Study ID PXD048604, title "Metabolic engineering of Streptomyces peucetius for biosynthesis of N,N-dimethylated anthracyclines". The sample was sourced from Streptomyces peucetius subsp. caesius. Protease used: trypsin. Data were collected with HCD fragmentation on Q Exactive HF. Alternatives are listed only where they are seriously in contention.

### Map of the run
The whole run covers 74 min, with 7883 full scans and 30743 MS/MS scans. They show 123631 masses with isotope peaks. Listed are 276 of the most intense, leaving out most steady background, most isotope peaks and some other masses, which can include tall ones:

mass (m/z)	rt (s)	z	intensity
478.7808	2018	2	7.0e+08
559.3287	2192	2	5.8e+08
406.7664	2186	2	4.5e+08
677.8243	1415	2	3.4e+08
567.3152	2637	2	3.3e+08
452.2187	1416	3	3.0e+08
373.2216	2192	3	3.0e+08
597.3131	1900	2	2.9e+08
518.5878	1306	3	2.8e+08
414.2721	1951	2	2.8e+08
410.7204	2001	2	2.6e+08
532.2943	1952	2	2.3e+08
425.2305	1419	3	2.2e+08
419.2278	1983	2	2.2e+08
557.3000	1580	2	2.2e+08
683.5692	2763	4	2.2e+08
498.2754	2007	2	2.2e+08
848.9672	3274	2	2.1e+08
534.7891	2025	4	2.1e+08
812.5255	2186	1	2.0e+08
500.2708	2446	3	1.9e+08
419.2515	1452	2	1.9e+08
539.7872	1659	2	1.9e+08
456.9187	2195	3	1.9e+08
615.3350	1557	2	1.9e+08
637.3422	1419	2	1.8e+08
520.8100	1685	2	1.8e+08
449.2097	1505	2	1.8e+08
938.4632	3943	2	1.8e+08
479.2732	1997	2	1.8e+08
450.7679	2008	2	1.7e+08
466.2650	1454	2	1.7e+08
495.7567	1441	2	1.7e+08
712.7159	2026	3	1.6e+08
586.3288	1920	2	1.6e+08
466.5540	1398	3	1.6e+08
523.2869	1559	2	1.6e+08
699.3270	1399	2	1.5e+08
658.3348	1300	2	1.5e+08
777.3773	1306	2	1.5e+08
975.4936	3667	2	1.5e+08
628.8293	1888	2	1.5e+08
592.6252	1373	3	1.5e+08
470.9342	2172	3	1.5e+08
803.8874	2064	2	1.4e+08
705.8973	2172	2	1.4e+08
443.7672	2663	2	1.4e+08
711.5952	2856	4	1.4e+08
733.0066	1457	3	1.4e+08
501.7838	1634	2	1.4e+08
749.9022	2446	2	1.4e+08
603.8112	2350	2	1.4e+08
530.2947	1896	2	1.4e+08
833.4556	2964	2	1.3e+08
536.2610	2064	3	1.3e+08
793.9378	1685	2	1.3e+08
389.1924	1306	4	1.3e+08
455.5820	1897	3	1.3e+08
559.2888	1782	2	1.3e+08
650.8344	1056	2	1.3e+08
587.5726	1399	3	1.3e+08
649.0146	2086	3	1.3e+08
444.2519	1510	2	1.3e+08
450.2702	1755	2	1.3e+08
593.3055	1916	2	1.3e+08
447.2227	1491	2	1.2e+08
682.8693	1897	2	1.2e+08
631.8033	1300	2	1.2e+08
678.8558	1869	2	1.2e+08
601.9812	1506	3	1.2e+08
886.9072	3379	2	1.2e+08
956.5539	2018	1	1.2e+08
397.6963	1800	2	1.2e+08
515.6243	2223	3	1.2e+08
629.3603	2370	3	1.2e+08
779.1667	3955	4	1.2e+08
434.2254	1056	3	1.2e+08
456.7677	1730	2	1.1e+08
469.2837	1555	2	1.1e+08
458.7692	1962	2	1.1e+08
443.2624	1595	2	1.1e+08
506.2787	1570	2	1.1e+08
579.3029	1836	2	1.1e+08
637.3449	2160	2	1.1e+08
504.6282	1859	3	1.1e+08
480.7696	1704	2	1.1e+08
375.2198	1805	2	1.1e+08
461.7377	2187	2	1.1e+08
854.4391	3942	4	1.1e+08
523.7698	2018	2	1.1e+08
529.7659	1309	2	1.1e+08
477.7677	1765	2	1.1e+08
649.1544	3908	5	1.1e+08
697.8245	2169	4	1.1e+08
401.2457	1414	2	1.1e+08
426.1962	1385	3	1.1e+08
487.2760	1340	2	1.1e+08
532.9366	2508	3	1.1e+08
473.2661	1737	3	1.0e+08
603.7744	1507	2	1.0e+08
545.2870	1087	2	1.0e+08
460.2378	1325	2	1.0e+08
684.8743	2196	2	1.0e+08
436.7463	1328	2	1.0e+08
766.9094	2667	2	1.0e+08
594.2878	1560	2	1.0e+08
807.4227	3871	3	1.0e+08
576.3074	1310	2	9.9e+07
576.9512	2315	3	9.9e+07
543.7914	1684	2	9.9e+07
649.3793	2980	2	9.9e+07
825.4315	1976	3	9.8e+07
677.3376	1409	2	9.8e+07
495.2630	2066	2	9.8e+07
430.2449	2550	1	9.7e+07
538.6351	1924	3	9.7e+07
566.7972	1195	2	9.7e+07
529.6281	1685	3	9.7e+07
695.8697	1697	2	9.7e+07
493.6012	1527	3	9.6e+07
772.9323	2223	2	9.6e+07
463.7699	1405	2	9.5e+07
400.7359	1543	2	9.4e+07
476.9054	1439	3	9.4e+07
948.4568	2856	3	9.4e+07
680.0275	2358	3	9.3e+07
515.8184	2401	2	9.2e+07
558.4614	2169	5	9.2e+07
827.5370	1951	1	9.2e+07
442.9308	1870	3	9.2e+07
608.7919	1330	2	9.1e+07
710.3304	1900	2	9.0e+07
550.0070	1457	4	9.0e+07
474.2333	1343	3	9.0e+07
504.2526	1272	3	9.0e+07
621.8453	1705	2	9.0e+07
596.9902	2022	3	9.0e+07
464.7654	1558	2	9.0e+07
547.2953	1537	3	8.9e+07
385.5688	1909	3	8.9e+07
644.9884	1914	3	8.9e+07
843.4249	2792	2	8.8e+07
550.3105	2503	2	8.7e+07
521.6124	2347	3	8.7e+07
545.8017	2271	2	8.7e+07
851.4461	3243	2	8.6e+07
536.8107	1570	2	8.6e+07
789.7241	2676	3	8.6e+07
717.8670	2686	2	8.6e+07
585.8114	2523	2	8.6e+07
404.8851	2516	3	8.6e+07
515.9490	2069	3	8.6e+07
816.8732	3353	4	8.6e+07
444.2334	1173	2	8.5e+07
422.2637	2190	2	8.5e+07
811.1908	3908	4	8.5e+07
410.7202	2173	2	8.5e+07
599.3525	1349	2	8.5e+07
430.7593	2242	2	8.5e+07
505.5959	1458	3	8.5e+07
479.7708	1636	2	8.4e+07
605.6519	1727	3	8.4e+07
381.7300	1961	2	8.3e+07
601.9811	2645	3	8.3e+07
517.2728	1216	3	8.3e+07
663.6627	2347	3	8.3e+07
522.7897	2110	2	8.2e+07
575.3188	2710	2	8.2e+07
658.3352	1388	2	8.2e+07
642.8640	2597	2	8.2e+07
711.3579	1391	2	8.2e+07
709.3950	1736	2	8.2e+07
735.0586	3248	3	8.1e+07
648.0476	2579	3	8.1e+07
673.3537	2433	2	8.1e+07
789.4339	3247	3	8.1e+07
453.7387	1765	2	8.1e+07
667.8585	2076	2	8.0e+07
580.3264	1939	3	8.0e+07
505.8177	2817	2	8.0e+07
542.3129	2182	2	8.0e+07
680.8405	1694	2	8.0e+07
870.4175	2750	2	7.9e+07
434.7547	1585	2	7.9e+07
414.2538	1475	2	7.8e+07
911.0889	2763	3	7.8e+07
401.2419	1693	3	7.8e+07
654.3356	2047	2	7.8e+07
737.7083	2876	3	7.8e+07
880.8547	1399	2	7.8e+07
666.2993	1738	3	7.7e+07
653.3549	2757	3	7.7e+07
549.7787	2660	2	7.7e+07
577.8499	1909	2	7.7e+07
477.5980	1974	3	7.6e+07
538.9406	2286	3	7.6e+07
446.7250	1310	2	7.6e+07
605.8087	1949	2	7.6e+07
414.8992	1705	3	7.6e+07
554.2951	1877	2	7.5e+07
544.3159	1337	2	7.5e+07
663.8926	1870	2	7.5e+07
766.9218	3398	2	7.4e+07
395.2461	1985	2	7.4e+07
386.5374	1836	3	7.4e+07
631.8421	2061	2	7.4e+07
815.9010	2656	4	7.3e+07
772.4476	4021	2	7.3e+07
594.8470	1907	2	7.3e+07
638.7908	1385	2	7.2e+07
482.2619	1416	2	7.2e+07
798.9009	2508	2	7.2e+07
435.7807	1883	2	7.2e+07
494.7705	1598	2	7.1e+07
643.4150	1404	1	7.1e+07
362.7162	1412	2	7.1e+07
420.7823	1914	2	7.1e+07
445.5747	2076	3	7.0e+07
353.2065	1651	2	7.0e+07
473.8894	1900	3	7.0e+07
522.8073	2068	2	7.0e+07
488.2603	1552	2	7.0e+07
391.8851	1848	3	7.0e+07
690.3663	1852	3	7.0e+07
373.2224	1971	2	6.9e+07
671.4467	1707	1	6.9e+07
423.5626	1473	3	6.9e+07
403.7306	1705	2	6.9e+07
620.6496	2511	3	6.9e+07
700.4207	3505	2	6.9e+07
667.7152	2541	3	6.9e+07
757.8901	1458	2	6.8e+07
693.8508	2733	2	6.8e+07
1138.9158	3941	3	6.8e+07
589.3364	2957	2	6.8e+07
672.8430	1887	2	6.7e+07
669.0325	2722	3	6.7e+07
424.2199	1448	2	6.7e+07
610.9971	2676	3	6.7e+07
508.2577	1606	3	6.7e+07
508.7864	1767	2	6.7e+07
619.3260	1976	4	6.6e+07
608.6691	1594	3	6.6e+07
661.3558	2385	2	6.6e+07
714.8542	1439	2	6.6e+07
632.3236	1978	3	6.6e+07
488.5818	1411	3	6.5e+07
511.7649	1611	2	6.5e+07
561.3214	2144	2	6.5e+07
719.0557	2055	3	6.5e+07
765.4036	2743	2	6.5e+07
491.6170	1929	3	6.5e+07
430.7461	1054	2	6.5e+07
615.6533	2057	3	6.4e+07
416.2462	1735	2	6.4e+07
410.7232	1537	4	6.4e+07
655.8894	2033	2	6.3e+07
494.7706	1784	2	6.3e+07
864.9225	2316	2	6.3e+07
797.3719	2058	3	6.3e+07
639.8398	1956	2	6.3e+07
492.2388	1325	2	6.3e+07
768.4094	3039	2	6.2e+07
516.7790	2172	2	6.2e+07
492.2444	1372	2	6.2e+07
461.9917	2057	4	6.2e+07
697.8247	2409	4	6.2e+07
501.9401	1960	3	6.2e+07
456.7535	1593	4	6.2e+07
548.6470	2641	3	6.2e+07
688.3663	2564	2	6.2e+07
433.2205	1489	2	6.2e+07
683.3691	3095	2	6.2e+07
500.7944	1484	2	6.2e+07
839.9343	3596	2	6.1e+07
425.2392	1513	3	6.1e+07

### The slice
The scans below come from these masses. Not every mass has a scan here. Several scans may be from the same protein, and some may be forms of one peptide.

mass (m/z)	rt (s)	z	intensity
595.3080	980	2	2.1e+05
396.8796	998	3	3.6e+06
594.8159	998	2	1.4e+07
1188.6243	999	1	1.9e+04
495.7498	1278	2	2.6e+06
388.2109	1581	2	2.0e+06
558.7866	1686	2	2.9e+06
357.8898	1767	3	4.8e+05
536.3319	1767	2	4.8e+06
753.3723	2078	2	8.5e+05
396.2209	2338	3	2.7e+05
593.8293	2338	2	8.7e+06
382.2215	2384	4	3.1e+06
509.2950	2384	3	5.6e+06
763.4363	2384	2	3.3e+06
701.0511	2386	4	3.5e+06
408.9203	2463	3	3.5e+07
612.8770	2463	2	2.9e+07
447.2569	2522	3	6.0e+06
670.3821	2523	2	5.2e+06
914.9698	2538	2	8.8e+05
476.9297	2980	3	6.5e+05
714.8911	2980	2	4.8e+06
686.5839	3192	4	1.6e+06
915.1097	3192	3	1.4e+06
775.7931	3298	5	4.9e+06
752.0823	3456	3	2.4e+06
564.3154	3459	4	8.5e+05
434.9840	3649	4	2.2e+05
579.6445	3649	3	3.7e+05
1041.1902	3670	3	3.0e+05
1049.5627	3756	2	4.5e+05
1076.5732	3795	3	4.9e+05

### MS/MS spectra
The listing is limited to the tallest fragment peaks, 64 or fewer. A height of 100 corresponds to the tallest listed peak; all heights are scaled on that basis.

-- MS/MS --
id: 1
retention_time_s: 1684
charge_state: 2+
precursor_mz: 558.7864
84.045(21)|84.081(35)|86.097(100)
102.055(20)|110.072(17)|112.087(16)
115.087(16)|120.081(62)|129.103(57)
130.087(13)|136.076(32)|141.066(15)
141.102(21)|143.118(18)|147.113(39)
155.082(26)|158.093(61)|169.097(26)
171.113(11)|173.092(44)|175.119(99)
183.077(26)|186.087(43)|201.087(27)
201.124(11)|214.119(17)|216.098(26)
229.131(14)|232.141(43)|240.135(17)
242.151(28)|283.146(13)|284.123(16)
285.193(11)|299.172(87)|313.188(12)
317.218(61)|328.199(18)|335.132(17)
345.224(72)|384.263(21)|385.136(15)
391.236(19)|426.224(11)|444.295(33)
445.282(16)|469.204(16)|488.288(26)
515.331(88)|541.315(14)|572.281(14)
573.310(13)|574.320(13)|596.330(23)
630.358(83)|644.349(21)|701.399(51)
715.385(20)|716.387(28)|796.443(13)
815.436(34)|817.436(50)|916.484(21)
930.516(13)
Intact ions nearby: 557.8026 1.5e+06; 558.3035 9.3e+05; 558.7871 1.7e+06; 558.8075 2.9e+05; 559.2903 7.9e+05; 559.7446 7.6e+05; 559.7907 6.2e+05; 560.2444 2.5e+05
Top hit: EATNADAVLGR
Confidence in the match: high
Assignments:
175.12	y1
232.14	y2
345.22	y3
444.30	y4
515.33	y5
630.36	y6
701.40	y7
815.44	y8
916.48	y9
201.09	b2
158.09	y1-NH3
328.20	y3-NH3
183.08	b2-H2O
284.12	b3-H2O
469.20	b5-H2O
102.06	a1
173.09	a2
143.12	internal AV-CO
171.11	internal AV
216.10	internal TN
84.05	E-H2O immonium
86.10	L/I immonium
112.09	R-NH3 immonium
Looks chimeric with: NALTAAAQQAR (2+), giving b2 186.09, b3 299.17, y5 573.31, y6 644.35, y7 715.39

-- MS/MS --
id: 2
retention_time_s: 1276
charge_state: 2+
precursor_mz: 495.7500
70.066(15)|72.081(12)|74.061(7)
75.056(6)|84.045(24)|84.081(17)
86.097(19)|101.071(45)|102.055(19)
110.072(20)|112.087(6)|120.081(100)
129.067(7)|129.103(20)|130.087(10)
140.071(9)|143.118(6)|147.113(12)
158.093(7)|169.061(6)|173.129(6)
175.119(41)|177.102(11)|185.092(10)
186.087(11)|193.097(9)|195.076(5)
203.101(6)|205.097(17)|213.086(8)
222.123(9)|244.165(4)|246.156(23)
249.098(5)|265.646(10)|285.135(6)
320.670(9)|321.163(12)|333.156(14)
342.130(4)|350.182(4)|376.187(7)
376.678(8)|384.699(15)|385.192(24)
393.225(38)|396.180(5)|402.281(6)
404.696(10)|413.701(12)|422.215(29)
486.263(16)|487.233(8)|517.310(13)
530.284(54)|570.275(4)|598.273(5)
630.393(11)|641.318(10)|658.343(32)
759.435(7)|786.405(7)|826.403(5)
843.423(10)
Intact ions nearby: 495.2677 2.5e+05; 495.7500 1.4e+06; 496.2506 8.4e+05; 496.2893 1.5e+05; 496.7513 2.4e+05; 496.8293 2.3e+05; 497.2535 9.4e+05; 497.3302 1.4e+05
Top hit: FGQQHFAR
Confidence in the match: high
Source protein: Lactose phosphotransferase system repressor (OGH68_01955, A0ABY6I247)
Assignments:
175.12	y1
246.16	y2
393.23	y3
530.28	y4
265.65	y4^2+
658.34	y5
786.41	y6
843.42	y7
422.22	y7^2+
205.10	b2
333.16	b3
598.27	b5
158.09	y1-NH3
641.32	y5-NH3
321.16	y5-NH3^2+
385.19	y6-NH3^2+
826.40	y7-NH3
413.70	y7-NH3^2+
177.10	a2
570.28	a5
487.23	precursor-NH3^2+
186.09	internal GQ
285.14	internal HF
84.05	Q-NH3 immonium
101.07	Q immonium
110.07	H immonium
112.09	R-NH3 immonium
120.08	F immonium
Looks chimeric with: ETELDRVK (2+), giving y1 147.11, y3 402.28, y4 517.31, y5 630.39, y6 759.44

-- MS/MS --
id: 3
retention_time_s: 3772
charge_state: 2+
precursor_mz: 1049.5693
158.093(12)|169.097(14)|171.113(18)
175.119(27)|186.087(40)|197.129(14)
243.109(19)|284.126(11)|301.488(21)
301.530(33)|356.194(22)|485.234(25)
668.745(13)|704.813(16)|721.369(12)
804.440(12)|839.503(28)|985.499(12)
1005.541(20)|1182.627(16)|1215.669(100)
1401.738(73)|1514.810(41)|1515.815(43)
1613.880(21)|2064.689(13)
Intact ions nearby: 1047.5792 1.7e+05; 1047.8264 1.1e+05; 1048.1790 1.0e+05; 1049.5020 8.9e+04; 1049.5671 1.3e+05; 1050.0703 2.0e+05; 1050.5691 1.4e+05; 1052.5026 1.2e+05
Top hit: NAGLEVIGEPIMTSEAVVIR
Confidence in the match: fairly high
Source protein: ATP phosphoribosyltransferase (hisG, A0ABY6I4W2)
Assignments:
175.12	y1
1005.54	y9
1215.67	y11
1401.74	y13
1514.81	y14
1613.88	y15
186.09	b2
243.11	b3
356.19	b4
485.23	b5
158.09	a2
171.11	internal GL
284.13	internal GEP
1515.82	y14 M+1

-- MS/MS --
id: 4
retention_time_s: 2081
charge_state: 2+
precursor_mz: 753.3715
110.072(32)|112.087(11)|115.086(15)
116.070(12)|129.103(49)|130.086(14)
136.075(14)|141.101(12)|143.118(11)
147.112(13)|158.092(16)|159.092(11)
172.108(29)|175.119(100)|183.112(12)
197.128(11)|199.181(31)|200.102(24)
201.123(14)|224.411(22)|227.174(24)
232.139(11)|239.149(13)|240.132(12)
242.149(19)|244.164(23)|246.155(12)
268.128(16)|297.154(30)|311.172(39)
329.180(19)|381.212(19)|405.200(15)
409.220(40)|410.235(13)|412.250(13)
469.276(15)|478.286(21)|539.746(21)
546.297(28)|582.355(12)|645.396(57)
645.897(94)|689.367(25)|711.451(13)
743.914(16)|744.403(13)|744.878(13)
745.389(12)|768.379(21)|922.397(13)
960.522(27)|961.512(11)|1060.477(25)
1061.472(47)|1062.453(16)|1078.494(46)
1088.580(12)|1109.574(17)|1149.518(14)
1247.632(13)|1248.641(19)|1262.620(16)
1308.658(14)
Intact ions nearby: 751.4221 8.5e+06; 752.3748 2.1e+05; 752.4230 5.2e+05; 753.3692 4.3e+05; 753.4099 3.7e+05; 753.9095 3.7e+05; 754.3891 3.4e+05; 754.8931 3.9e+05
Top hit: GALSVPGDESDRFR
Confidence in the match: medium
Source protein: TIM barrel protein (OGH68_30020, A0ABY6IH90), if the peptide is right
Assignments:
175.12	y1
478.29	y3
1078.49	y9
539.75	y9^2+
242.15	b3
329.18	b4
158.09	y1-NH3
1060.48	y9-H2O
311.17	b4-H2O
410.24	b5-H2O
112.09	R-NH3 immonium

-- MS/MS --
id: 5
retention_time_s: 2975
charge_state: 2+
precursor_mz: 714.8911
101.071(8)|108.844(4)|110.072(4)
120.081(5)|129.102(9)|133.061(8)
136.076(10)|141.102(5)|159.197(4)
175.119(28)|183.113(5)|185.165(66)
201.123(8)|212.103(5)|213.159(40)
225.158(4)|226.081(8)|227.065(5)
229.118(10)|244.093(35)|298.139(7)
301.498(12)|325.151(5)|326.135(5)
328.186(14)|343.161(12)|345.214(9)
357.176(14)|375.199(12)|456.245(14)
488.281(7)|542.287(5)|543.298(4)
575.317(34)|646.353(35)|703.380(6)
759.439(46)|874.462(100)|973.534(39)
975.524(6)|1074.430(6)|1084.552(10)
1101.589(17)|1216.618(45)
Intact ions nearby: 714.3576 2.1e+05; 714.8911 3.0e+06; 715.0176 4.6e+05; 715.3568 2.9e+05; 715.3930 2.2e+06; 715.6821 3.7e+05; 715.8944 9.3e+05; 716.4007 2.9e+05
Top hit: VLDQVDLASIAER
Confidence in the match: high
Assignments:
175.12	y1
375.20	y3
488.28	y4
575.32	y5
646.35	y6
759.44	y7
874.46	y8
973.53	y9
1101.59	y10
1216.62	y11
213.16	b2
328.19	b3
456.25	b4
542.29	y10-H2O^2+
185.17	a2
183.11	internal SI-H2O
201.12	internal SI
229.12	internal LD
244.09	internal DQ
343.16	internal DQV
357.18	internal LDQ
101.07	Q immonium

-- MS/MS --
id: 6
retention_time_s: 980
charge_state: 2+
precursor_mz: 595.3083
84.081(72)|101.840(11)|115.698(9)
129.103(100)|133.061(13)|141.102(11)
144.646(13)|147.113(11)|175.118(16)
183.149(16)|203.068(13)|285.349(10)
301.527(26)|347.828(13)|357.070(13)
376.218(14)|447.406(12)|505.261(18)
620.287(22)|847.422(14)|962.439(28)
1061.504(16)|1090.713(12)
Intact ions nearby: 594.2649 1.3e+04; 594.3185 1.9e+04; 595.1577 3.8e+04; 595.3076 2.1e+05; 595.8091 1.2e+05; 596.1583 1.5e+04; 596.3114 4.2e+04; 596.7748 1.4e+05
Top hit: KVDVQN[+0.9840]EAGTK
Confidence in the match: high
Assignments:
147.11	y1
376.22	y4
505.26	y5
620.29	y6
962.44	y9
1061.50	y10
129.10	y1-H2O
84.08	K-NH3 immonium

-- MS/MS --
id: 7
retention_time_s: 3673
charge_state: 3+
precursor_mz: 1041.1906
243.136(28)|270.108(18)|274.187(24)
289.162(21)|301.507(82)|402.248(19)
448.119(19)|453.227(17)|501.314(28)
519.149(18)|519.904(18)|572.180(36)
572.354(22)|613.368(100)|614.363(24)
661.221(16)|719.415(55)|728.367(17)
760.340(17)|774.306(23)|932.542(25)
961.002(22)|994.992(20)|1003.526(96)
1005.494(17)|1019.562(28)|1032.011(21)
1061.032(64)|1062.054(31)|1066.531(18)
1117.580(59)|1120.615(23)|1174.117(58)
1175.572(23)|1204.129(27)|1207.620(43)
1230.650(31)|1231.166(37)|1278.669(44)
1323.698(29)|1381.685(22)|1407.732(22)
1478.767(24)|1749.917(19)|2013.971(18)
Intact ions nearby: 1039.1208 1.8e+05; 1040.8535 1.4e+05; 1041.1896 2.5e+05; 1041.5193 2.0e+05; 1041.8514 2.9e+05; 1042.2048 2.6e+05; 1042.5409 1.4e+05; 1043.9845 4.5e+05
Top hit: AAGC[+57.0215]DDAILLN[+0.9840]SRGQVAEASTSNVFAVIGGR via the M+1 peak
Confidence in the match: fairly high
Assignments:
289.16	y3
402.25	y4
501.31	y5
572.35	y6
719.42	y7
932.54	y9
1019.56	y10
1120.62	y11
1207.62	y12
1278.67	y13
1407.73	y14
1478.77	y15
1003.53	y20^2+
1061.03	y21^2+
1117.58	y22^2+
1174.12	y23^2+
1230.65	y24^2+
1323.70	y26^2+
661.22	b7
774.31	b8
994.99	y20-NH3^2+
572.18	b6-H2O

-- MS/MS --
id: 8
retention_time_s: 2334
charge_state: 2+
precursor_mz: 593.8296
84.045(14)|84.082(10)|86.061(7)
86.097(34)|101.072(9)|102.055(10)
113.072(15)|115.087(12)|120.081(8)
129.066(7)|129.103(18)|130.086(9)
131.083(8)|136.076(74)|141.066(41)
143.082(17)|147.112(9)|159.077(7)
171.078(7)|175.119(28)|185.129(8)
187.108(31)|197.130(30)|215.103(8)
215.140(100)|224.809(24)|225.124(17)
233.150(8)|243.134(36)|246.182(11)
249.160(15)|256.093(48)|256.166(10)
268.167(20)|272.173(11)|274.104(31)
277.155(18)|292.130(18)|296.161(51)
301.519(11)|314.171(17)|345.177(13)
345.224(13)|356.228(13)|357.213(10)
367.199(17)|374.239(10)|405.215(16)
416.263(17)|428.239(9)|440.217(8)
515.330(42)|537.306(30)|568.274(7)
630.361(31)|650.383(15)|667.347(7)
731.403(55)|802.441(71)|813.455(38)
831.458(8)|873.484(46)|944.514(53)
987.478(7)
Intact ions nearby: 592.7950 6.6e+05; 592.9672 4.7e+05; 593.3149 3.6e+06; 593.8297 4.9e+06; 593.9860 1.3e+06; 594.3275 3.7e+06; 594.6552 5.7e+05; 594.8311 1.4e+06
Top hit: ELAAATDVAGLR
Confidence in the match: high
Assignments:
175.12	y1
345.22	y3
416.26	y4
515.33	y5
630.36	y6
731.40	y7
802.44	y8
873.48	y9
944.51	y10
243.13	b2
314.17	b3
428.24	y9-H2O^2+
225.12	b2-H2O
296.16	b3-H2O
367.20	b4-H2O
102.06	a1
215.14	a2
101.07	internal AG-CO
115.09	internal AA-CO
129.07	internal AG
143.08	internal AA
185.13	internal LA
187.11	internal DV-CO
215.10	internal DV
256.17	internal LAA
84.05	E-H2O immonium
86.10	L/I immonium

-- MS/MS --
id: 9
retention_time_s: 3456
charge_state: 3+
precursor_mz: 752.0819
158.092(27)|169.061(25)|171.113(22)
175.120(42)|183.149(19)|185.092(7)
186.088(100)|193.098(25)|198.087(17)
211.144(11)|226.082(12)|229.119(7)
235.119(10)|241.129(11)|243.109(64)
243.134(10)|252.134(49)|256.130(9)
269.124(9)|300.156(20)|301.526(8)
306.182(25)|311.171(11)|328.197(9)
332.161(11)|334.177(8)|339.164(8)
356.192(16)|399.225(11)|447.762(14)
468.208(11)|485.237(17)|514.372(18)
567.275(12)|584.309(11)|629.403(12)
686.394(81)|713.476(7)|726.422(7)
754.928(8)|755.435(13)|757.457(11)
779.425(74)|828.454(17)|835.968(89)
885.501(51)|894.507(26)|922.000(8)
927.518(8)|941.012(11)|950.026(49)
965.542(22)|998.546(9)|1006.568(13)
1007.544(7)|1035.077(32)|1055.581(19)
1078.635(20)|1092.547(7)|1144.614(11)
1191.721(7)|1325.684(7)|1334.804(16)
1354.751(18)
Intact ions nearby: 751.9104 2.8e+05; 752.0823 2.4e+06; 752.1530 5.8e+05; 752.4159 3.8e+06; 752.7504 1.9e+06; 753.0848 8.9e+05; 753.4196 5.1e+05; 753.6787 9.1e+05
Relative to scan 3, this peptide measures about 156.10 Da heavier. Shared peaks include that scan's b2, b3, b4, b5 and y1.
Top hit: NAGLEVIGEPIMTSEAVVIRR
Confidence in the match: high
Source protein: ATP phosphoribosyltransferase (hisG, A0ABY6I4W2)
Assignments:
175.12	y1
713.48	y6
686.39	y12^2+
779.43	y14^2+
835.97	y15^2+
885.50	y16^2+
950.03	y17^2+
1006.57	y18^2+
1035.08	y19^2+
186.09	b2
243.11	b3
356.19	b4
485.24	b5
584.31	b6
1325.68	b13
1144.61	y10-NH3
1354.75	y12-NH3
941.01	y17-H2O^2+
169.06	b2-NH3
226.08	b3-NH3
339.16	b4-NH3
468.21	b5-NH3
567.28	b6-NH3
158.09	a2
328.20	a4
171.11	internal GL
183.15	internal PI-CO
211.14	internal PI
229.12	internal EV
243.13	internal LE
300.16	internal GLE
399.23	internal GLEV

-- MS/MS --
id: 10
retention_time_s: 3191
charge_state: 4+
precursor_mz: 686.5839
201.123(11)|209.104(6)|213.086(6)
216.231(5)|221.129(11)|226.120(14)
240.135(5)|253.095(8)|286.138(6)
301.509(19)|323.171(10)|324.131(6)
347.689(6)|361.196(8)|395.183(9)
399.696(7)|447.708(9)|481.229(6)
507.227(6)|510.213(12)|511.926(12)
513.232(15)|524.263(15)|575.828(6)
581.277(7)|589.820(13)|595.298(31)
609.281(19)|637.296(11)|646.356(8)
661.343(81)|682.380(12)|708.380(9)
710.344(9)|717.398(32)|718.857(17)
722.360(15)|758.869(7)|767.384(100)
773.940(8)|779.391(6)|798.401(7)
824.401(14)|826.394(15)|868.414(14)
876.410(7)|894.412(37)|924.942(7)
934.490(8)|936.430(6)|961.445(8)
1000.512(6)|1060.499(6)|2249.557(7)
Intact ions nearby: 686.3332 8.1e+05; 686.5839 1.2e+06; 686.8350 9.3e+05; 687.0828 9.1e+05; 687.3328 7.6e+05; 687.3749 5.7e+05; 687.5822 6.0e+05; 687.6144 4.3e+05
Top hit: WAHDVLGDLSDPDSRGGQQLAYWR via the M+1 peak
Confidence in the match: high
Assignments:
361.20	y2
524.26	y3
595.30	y4
708.38	y5
661.34	y11^2+
718.86	y12^2+
767.38	y13^2+
511.93	y13^3+
868.41	y15^2+
924.94	y16^2+
395.18	b3
510.21	b4
609.28	b5
722.36	b6
779.39	b7
894.41	b8
447.71	b8^2+
507.23	y3-NH3
710.34	y12-NH3^2+
758.87	y13-NH3^2+
876.41	b8-H2O
201.12	internal LS
209.10	internal AH
213.09	internal DP
253.10	internal HD
286.14	internal LGD
324.13	internal AHD

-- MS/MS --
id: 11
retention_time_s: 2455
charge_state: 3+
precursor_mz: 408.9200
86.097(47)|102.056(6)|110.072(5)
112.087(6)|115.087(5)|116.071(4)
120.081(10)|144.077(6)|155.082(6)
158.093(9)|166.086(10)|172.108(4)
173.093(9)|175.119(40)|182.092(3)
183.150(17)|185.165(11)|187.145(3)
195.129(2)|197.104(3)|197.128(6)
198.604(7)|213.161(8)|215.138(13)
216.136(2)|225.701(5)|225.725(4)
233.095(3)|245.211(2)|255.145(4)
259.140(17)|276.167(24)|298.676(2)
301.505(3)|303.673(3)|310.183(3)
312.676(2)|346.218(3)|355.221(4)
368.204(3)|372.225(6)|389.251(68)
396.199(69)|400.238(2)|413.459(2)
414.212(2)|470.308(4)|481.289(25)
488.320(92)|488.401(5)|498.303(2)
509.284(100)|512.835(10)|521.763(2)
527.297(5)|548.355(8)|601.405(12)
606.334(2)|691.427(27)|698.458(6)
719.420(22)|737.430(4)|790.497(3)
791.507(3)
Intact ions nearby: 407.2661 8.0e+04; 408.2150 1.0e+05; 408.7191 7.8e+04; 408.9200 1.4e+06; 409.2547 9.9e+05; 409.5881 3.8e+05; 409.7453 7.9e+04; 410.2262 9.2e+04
Top hit: EAGRLPIVLTR
Confidence in the match: high
Assignments:
175.12	y1
276.17	y2
389.25	y3
195.13	y3^2+
488.32	y4
601.41	y5
698.46	y6
512.84	y9^2+
548.36	y10^2+
414.21	b4
527.30	b5
312.68	b6^2+
737.43	b7
158.09	y1-NH3
259.14	y2-NH3
372.23	y3-NH3
470.31	y4-H2O
396.20	b4-H2O
198.60	b4-H2O^2+
509.28	b5-H2O
255.15	b5-H2O^2+
606.33	b6-H2O
303.67	b6-H2O^2+
719.42	b7-H2O
102.06	a1
173.09	a2
185.17	internal IV-CO
187.15	internal LT-CO
197.13	internal LT-H2O
213.16	internal IV
215.14	internal LT
86.10	L/I immonium
112.09	R-NH3 immonium

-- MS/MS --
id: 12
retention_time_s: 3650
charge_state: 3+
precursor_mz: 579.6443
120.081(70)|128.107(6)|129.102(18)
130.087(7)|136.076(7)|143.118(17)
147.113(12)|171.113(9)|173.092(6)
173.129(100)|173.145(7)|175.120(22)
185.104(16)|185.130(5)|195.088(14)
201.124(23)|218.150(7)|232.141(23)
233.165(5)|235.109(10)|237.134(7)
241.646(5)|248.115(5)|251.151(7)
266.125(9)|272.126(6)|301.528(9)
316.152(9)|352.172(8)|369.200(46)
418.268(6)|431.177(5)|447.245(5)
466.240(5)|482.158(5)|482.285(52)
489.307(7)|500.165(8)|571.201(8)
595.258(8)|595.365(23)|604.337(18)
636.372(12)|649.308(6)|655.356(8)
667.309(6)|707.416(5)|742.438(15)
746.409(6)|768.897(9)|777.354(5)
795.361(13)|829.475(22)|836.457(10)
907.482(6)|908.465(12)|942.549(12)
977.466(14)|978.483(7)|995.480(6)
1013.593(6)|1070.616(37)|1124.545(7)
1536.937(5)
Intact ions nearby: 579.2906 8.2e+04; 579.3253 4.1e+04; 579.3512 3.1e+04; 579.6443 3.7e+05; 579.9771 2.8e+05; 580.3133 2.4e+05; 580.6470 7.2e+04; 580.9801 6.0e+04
Top hit: SLDDVHGALSFLLHGR
Confidence in the match: high
Assignments:
175.12	y1
232.14	y2
369.20	y3
185.10	y3^2+
482.29	y4
241.65	y4^2+
595.37	y5
742.44	y6
829.48	y7
942.55	y8
1013.59	y9
1070.62	y10
604.34	y11^2+
768.90	y14^2+
201.12	b2
316.15	b3
431.18	b4
667.31	b6
795.36	b8
995.48	b10
352.17	y3-NH3
777.35	b8-H2O
977.47	b10-H2O
1124.55	b11-H2O
173.13	a2
185.13	internal AL
195.09	internal HG
235.11	internal SF
237.13	internal VH
251.15	internal LH
266.13	internal HGA
120.08	F immonium

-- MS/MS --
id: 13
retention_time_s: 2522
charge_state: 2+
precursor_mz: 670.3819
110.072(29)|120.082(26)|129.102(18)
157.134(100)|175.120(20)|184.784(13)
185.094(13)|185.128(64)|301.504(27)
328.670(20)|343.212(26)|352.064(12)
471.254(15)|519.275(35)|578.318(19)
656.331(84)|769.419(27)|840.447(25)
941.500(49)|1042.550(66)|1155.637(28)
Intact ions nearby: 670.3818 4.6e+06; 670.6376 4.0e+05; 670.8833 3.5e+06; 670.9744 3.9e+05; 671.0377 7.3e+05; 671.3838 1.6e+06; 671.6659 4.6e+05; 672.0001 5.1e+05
Top hit: AILTTAIHAC[+57.0215]RL
Confidence in the match: high
Source protein: ATP phosphoribosyltransferase (hisG, A0ABY6I4W2)
Assignments:
519.28	y4
656.33	y5
769.42	y6
840.45	y7
941.50	y8
471.25	y8^2+
1042.55	y9
1155.64	y10
578.32	y10^2+
185.13	b2
157.13	a2
110.07	H immonium

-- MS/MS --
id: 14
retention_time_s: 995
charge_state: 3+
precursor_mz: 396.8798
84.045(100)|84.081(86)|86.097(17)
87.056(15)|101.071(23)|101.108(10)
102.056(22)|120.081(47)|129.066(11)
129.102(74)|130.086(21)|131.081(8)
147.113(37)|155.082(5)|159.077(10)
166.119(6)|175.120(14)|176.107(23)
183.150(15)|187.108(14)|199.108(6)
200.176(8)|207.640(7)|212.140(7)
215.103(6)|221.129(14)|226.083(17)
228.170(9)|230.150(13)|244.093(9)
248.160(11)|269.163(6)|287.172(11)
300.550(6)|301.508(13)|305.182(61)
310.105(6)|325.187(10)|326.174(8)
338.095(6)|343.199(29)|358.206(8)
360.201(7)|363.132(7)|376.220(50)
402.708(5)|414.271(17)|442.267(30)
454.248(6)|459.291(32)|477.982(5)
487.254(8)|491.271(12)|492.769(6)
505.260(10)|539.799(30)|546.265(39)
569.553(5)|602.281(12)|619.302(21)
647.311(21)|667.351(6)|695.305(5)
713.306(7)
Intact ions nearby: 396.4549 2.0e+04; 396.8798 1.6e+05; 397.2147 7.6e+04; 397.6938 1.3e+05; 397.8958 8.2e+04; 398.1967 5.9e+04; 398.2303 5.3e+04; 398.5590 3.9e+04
Relative to scan 6, the neutral mass is about 0.98 Da lighter. Recurring here: scan 6's y1, y4 and y5. Shifted by that mass: that scan's y6 to 619.30.
Top hit: KVDVQNEAGTK
Confidence in the match: high
Assignments:
147.11	y1
248.16	y2
305.18	y3
376.22	y4
505.26	y5
619.30	y6
228.17	b2
343.20	b3
442.27	b4
129.10	y1-H2O
130.09	y1-NH3
230.15	y2-H2O
287.17	y3-H2O
358.21	y4-H2O
487.25	y5-H2O
602.28	y6-NH3
325.19	b3-H2O
326.17	b3-NH3
667.35	b6-NH3
101.11	a1
200.18	a2
414.27	a4
84.05	E-H2O immonium
84.08	K-NH3 immonium
87.06	N immonium
101.07	Q immonium
102.06	E immonium

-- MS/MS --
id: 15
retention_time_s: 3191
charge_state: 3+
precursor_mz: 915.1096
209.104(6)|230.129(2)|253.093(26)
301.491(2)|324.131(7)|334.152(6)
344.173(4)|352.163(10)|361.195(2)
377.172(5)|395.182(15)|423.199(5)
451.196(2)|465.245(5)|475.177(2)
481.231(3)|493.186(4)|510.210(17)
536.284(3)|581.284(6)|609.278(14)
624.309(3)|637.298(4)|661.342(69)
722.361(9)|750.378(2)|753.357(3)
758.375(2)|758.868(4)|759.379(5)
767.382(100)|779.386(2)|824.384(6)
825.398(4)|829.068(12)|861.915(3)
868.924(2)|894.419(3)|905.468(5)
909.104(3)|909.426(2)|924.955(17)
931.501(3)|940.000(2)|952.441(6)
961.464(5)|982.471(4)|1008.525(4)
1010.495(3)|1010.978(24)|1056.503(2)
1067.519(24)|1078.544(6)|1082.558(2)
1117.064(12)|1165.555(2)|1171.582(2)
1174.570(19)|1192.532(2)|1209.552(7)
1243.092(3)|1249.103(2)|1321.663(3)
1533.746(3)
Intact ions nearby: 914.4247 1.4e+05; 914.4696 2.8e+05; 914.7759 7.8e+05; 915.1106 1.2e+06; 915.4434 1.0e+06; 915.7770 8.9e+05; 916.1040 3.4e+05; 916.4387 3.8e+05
Top hit: WAHDVLGDLSDPDSRGGQQLAYWR via the M+1 peak
Confidence in the match: fairly high
Assignments:
361.20	y2
1078.54	y9
1321.66	y11
661.34	y11^2+
1533.75	y13
767.38	y13^2+
924.96	y16^2+
982.47	y17^2+
1010.98	y18^2+
1067.52	y19^2+
1117.06	y20^2+
1174.57	y21^2+
1243.09	y22^2+
829.07	y22^3+
395.18	b3
510.21	b4
609.28	b5
722.36	b6
779.39	b7
894.42	b8
1209.55	b11
344.17	y2-NH3
758.38	y13-H2O^2+
758.87	y13-NH3^2+
1165.56	y21-H2O^2+
377.17	b3-H2O
230.13	a2
581.28	a5
909.10	precursor-NH3^3+
209.10	internal AH
253.09	internal HD
324.13	internal AHD
352.16	internal HDV
423.20	internal AHDV
465.25	internal HDVL

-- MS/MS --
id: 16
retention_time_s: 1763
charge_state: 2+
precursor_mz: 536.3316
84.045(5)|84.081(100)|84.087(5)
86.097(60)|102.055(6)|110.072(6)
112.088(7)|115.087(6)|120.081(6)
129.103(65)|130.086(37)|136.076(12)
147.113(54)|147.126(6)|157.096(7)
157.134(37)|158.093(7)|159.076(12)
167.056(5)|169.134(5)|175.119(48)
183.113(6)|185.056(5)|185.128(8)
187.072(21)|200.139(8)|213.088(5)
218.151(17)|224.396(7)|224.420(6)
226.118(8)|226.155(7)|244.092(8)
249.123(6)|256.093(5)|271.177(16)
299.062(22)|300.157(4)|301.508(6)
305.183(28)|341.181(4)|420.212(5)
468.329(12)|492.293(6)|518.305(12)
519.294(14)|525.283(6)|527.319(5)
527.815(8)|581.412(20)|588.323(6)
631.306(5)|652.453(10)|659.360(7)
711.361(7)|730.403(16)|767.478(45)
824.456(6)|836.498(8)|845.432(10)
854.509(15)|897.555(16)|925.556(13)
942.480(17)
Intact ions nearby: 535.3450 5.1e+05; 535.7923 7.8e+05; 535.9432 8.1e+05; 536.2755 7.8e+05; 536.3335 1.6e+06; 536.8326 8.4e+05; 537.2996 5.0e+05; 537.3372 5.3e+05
Top hit: RVVLLADSAK
Confidence in the match: high
Source protein: Lactose phosphotransferase system repressor (OGH68_01955, A0ABY6I247)
Assignments:
147.11	y1
218.15	y2
305.18	y3
420.21	y4
468.33	b4
581.41	b5
652.45	b6
767.48	b7
854.51	b8
925.56	b9
129.10	y1-H2O
130.09	y1-NH3
200.14	y2-H2O
897.56	y9-H2O
836.50	b8-H2O
527.32	precursor-H2O^2+
527.82	precursor-NH3^2+
300.16	internal LAD
84.08	K-NH3 immonium
86.10	L/I immonium
112.09	R-NH3 immonium

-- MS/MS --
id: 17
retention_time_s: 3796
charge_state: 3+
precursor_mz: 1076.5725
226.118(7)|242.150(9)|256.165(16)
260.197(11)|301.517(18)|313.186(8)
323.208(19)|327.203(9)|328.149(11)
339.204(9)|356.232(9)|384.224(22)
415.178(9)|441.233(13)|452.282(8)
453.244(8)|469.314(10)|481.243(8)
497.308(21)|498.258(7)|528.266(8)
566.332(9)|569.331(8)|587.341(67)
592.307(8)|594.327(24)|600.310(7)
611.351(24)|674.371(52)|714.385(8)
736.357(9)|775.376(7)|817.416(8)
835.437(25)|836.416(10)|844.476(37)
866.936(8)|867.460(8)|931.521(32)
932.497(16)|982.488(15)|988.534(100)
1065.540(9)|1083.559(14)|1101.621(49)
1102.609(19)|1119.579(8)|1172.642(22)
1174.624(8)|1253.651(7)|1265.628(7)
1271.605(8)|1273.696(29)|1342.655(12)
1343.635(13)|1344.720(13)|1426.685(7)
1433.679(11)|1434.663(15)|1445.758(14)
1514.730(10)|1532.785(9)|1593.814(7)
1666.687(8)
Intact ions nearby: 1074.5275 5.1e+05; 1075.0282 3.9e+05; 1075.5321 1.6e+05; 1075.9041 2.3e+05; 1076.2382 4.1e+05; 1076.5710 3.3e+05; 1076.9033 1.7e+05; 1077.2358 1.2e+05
Top hit: LAAAGLNPPKGPDGSVFTGMATAIGSGISPTELK via the M+2 peak
Confidence in the match: high
Assignments:
260.20	y2
587.34	y5
674.37	y6
844.48	y8
931.52	y9
988.53	y10
1101.62	y11
1172.64	y12
1273.70	y13
1344.72	y14
1532.79	y16
817.42	y17^2+
256.17	b3
327.20	b4
384.22	b5
497.31	b6
611.35	b7
1445.76	b16
1119.58	b24^2+
569.33	y5-H2O
594.33	b7-NH3
714.39	b16-H2O^2+
469.31	a6
242.15	internal AGL
313.19	internal AAGL
323.21	internal PPK
328.15	internal PTE
415.18	internal SPTE
441.23	internal PTEL
592.31	internal PPKGPD

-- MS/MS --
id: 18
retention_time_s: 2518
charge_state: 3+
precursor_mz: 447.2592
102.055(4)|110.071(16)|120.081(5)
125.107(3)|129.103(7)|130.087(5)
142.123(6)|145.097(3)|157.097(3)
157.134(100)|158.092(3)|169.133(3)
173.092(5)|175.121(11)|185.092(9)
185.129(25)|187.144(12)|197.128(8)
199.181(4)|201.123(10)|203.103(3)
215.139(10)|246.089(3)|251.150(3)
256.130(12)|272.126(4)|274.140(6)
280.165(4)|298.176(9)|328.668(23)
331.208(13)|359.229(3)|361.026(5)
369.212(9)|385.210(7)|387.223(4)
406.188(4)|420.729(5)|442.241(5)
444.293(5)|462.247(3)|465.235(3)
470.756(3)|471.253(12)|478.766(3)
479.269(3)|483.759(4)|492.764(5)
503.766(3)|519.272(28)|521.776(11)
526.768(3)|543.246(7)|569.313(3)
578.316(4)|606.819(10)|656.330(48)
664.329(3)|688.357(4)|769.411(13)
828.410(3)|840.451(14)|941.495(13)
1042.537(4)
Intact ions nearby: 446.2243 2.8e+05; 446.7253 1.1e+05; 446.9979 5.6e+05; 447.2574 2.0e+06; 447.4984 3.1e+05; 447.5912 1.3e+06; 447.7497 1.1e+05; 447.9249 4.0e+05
Same neutral mass as scan 13, at another charge and at about the same time. Recurring here: that scan's y4, y5, y6, y7, y8, y8^2+, y9 and y10^2+.
Top hit: AILTTAIHAC[+57.0215]RL
Confidence in the match: fairly high
Source protein: ATP phosphoribosyltransferase (hisG, A0ABY6I4W2)
Assignments:
519.27	y4
656.33	y5
328.67	y5^2+
769.41	y6
385.21	y6^2+
840.45	y7
420.73	y7^2+
941.50	y8
471.25	y8^2+
1042.54	y9
521.78	y9^2+
578.32	y10^2+
185.13	b2
462.25	y8-H2O^2+
569.31	y10-H2O^2+
157.13	a2
145.10	internal TA-CO
173.09	internal TA
185.09	internal TT-H2O
187.14	internal LT-CO
197.13	internal LT-H2O
203.10	internal TT
215.14	internal LT
251.15	internal IH
256.13	internal TTA-H2O
274.14	internal TTA
387.22	internal LTTA
110.07	H immonium

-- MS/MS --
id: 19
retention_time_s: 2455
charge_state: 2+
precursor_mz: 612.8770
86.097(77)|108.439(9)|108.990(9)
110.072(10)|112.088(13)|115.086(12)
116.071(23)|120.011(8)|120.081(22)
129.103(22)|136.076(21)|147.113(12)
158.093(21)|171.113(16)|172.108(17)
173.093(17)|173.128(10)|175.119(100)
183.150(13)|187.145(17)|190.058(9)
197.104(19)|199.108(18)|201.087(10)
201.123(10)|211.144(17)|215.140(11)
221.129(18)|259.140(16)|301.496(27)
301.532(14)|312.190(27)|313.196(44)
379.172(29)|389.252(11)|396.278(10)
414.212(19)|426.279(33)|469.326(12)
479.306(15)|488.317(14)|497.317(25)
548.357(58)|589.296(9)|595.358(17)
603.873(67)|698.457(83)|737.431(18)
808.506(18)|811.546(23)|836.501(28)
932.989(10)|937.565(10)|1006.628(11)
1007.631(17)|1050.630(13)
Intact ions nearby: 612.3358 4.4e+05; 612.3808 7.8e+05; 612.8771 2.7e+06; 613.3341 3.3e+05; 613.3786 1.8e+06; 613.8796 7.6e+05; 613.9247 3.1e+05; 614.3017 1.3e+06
The same neutral mass as scan 11, in a different charge state and at about the same time. The peaks in common include scan 11's b4, b7, y1, y3, y4, y6 and y10^2+.
Top hit: EAGRLPIVLTR
Confidence in the match: high
Assignments:
175.12	y1
389.25	y3
488.32	y4
698.46	y6
811.55	y7
548.36	y10^2+
201.09	b2
414.21	b4
737.43	b7
836.50	b8
1050.63	b10
158.09	y1-NH3
259.14	y2-NH3
1007.63	y9-NH3
173.09	a2
808.51	a8
603.87	precursor-H2O^2+
183.15	internal LP-CO
187.15	internal LT-CO
211.14	internal LP
215.14	internal LT
86.10	L/I immonium
112.09	R-NH3 immonium

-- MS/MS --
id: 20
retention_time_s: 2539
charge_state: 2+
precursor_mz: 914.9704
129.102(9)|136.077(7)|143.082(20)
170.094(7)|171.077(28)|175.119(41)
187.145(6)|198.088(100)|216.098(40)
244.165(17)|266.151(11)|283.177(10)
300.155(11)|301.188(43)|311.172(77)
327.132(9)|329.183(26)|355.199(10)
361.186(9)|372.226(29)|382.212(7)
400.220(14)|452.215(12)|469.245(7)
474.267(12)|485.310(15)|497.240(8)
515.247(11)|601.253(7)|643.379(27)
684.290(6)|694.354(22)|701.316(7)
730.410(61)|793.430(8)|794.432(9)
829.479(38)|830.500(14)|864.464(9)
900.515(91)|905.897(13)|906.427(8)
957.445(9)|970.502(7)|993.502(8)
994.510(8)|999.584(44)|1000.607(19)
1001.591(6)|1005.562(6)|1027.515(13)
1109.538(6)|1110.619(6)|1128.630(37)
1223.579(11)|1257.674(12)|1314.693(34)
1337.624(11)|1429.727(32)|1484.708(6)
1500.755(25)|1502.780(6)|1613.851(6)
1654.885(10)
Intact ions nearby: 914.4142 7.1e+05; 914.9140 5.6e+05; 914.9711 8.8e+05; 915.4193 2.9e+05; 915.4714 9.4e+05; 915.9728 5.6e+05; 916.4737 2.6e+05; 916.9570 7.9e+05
Top hit: no peptide assigned

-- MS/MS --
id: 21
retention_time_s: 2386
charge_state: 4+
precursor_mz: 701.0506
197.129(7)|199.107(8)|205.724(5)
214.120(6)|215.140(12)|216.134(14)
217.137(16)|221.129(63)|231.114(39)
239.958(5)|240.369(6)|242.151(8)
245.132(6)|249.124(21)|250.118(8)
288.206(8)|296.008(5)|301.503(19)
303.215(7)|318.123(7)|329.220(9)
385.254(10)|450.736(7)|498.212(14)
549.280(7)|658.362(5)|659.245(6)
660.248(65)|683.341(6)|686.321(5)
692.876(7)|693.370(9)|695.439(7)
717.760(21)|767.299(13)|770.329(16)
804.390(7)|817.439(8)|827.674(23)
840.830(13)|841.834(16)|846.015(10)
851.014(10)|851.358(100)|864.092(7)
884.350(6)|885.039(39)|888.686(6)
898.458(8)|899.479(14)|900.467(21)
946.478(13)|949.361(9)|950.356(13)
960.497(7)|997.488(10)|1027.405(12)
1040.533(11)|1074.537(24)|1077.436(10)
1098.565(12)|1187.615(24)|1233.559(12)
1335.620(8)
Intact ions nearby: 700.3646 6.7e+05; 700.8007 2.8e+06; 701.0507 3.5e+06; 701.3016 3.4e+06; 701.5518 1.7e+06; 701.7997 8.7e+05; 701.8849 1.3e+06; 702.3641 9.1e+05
Top hit: FTAGDRVGVGC[+57.0215]FVDSC[+57.0215]REC[+57.0215]EYC[+57.0215]R via the M+1 peak
Confidence in the match: high
Assignments:
498.21	y3
660.25	y9^2+
717.76	y10^2+
767.30	y11^2+
840.83	y12^2+
949.36	y14^2+
1027.41	y16^2+
770.33	y18^3+
827.67	y20^3+
851.36	y21^3+
885.04	y22^3+
249.12	b2
804.39	b8
960.50	b10
318.12	y2-NH3
231.11	b2-H2O
221.13	a2
214.12	internal GVG

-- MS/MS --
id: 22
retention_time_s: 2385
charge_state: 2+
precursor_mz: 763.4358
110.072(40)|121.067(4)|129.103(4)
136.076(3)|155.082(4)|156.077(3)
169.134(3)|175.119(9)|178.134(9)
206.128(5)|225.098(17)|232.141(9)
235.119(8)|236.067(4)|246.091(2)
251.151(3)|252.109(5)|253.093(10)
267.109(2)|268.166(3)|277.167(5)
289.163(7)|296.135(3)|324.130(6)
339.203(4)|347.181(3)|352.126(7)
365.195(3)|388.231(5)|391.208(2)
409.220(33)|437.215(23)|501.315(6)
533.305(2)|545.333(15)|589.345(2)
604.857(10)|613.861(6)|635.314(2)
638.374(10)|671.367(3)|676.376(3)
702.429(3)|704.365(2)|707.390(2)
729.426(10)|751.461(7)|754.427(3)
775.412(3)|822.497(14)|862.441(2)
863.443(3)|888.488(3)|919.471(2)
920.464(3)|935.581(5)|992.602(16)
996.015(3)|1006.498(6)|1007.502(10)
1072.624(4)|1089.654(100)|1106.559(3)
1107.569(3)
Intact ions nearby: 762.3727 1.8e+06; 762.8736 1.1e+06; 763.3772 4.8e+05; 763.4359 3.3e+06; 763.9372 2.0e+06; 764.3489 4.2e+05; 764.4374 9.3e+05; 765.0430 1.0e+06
Top hit: LADHPGIALHLVGGR
Confidence in the match: high
Source protein: Lactose phosphotransferase system repressor (OGH68_01955, A0ABY6I247)
Assignments:
175.12	y1
232.14	y2
289.16	y3
388.23	y4
501.32	y5
638.37	y6
751.46	y7
822.50	y8
935.58	y9
992.60	y10
1089.65	y11
545.33	y11^2+
613.86	y12^2+
437.22	b4
775.41	b8
888.49	b9
676.38	b14^2+
1072.62	y11-NH3
409.22	a4
754.43	precursor-H2O^2+
155.08	internal PG
225.10	internal DH-CO
235.12	internal HP
251.15	internal LH
253.09	internal DH
268.17	internal PGI
324.13	internal ADH
339.20	internal PGIA
589.35	internal PGIALH
110.07	H immonium

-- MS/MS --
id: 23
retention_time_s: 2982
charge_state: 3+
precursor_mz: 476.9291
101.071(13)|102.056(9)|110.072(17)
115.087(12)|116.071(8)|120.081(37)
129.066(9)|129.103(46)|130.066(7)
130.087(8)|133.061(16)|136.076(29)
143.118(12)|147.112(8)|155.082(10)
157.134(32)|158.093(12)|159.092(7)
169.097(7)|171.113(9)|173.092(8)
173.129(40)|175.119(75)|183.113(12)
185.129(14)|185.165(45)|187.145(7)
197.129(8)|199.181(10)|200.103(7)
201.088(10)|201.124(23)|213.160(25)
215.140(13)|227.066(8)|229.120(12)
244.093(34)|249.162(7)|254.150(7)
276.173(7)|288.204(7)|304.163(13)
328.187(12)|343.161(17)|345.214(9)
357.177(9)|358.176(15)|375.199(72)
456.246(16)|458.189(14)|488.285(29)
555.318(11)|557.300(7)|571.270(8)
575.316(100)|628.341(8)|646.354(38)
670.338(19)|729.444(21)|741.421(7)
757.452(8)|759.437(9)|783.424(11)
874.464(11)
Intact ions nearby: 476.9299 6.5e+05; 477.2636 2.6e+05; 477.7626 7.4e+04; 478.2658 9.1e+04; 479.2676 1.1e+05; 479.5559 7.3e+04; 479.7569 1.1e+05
Same neutral mass as scan 5, in a different charge state and at about the same time. Shared peaks include scan 5's b4, y1, y3, y4, y5, y6, y7 and y8.
Top hit: VLDQVDLASIAER
Confidence in the match: high
Assignments:
175.12	y1
304.16	y2
375.20	y3
488.29	y4
575.32	y5
646.35	y6
759.44	y7
874.46	y8
213.16	b2
328.19	b3
456.25	b4
555.32	b5
670.34	b6
783.42	b7
158.09	y1-NH3
358.18	y3-NH3
557.30	y5-H2O
628.34	y6-H2O
741.42	y7-H2O
185.17	a2
157.13	internal LA-CO
173.09	internal AE-CO
173.13	internal SI-CO
183.11	internal SI-H2O
185.13	internal LA
201.09	internal AE
201.12	internal SI
229.12	internal LD
244.09	internal DQ
343.16	internal DQV
357.18	internal LDQ
458.19	internal DQVD
101.07	Q immonium
102.06	E immonium

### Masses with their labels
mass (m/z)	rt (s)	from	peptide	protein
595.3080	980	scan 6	KVDVQN[+0.9840]EAGTK	-
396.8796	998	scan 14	KVDVQNEAGTK	-
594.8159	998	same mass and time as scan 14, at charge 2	KVDVQNEAGTK	-
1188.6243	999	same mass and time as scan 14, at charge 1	KVDVQNEAGTK	-
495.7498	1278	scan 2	FGQQHFAR	Lactose phosphotransferase system repressor (A0ABY6I247)
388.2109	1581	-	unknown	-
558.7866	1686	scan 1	EATNADAVLGR	-
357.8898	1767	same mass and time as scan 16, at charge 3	RVVLLADSAK	Lactose phosphotransferase system repressor (A0ABY6I247)
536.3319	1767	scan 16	RVVLLADSAK	Lactose phosphotransferase system repressor (A0ABY6I247)
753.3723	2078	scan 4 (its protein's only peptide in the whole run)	GALSVPGDESDRFR (uncertain)	TIM barrel protein (A0ABY6IH90), if the peptide is right (rests on one peptide)
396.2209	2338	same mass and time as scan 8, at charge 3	ELAAATDVAGLR	-
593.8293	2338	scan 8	ELAAATDVAGLR	-
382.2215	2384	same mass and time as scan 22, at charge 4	LADHPGIALHLVGGR	Lactose phosphotransferase system repressor (A0ABY6I247)
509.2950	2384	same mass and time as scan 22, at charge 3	LADHPGIALHLVGGR	Lactose phosphotransferase system repressor (A0ABY6I247)
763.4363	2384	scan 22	LADHPGIALHLVGGR	Lactose phosphotransferase system repressor (A0ABY6I247)
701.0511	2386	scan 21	FTAGDRVGVGC[+57.0215]FVDSC[+57.0215]REC[+57.0215]EYC[+57.0215]R via the M+1 peak	-
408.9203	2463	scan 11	EAGRLPIVLTR	-
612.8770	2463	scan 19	EAGRLPIVLTR	-
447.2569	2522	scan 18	AILTTAIHAC[+57.0215]RL	hisG
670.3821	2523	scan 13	AILTTAIHAC[+57.0215]RL	hisG
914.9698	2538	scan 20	unknown	-
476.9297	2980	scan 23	VLDQVDLASIAER	-
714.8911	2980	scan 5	VLDQVDLASIAER	-
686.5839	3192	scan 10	WAHDVLGDLSDPDSRGGQQLAYWR via the M+1 peak	-
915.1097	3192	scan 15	WAHDVLGDLSDPDSRGGQQLAYWR via the M+1 peak	-
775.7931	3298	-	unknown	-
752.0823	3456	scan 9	NAGLEVIGEPIMTSEAVVIRR	hisG
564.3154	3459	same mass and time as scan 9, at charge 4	NAGLEVIGEPIMTSEAVVIRR	hisG
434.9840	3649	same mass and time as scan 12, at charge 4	SLDDVHGALSFLLHGR	-
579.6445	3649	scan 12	SLDDVHGALSFLLHGR	-
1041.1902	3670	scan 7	AAGC[+57.0215]DDAILLN[+0.9840]SRGQVAEASTSNVFAVIGGR via the M+1 peak	-
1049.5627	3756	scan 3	NAGLEVIGEPIMTSEAVVIR	hisG
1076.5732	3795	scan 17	LAAAGLNPPKGPDGSVFTGMATAIGSGISPTELK via the M+2 peak	-

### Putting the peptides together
- Scans 2, 16 and 22: 3 peptides of Lactose phosphotransferase system repressor (OGH68_01955, A0ABY6I247). These scans cover residues 130-144 and 202-219 of its 253 residues.
- Scans 3, 9, 13 and 18: 3 peptides of ATP phosphoribosyltransferase (hisG, A0ABY6I4W2). These scans cover residues 164-184 and 271-282 of its 282 residues.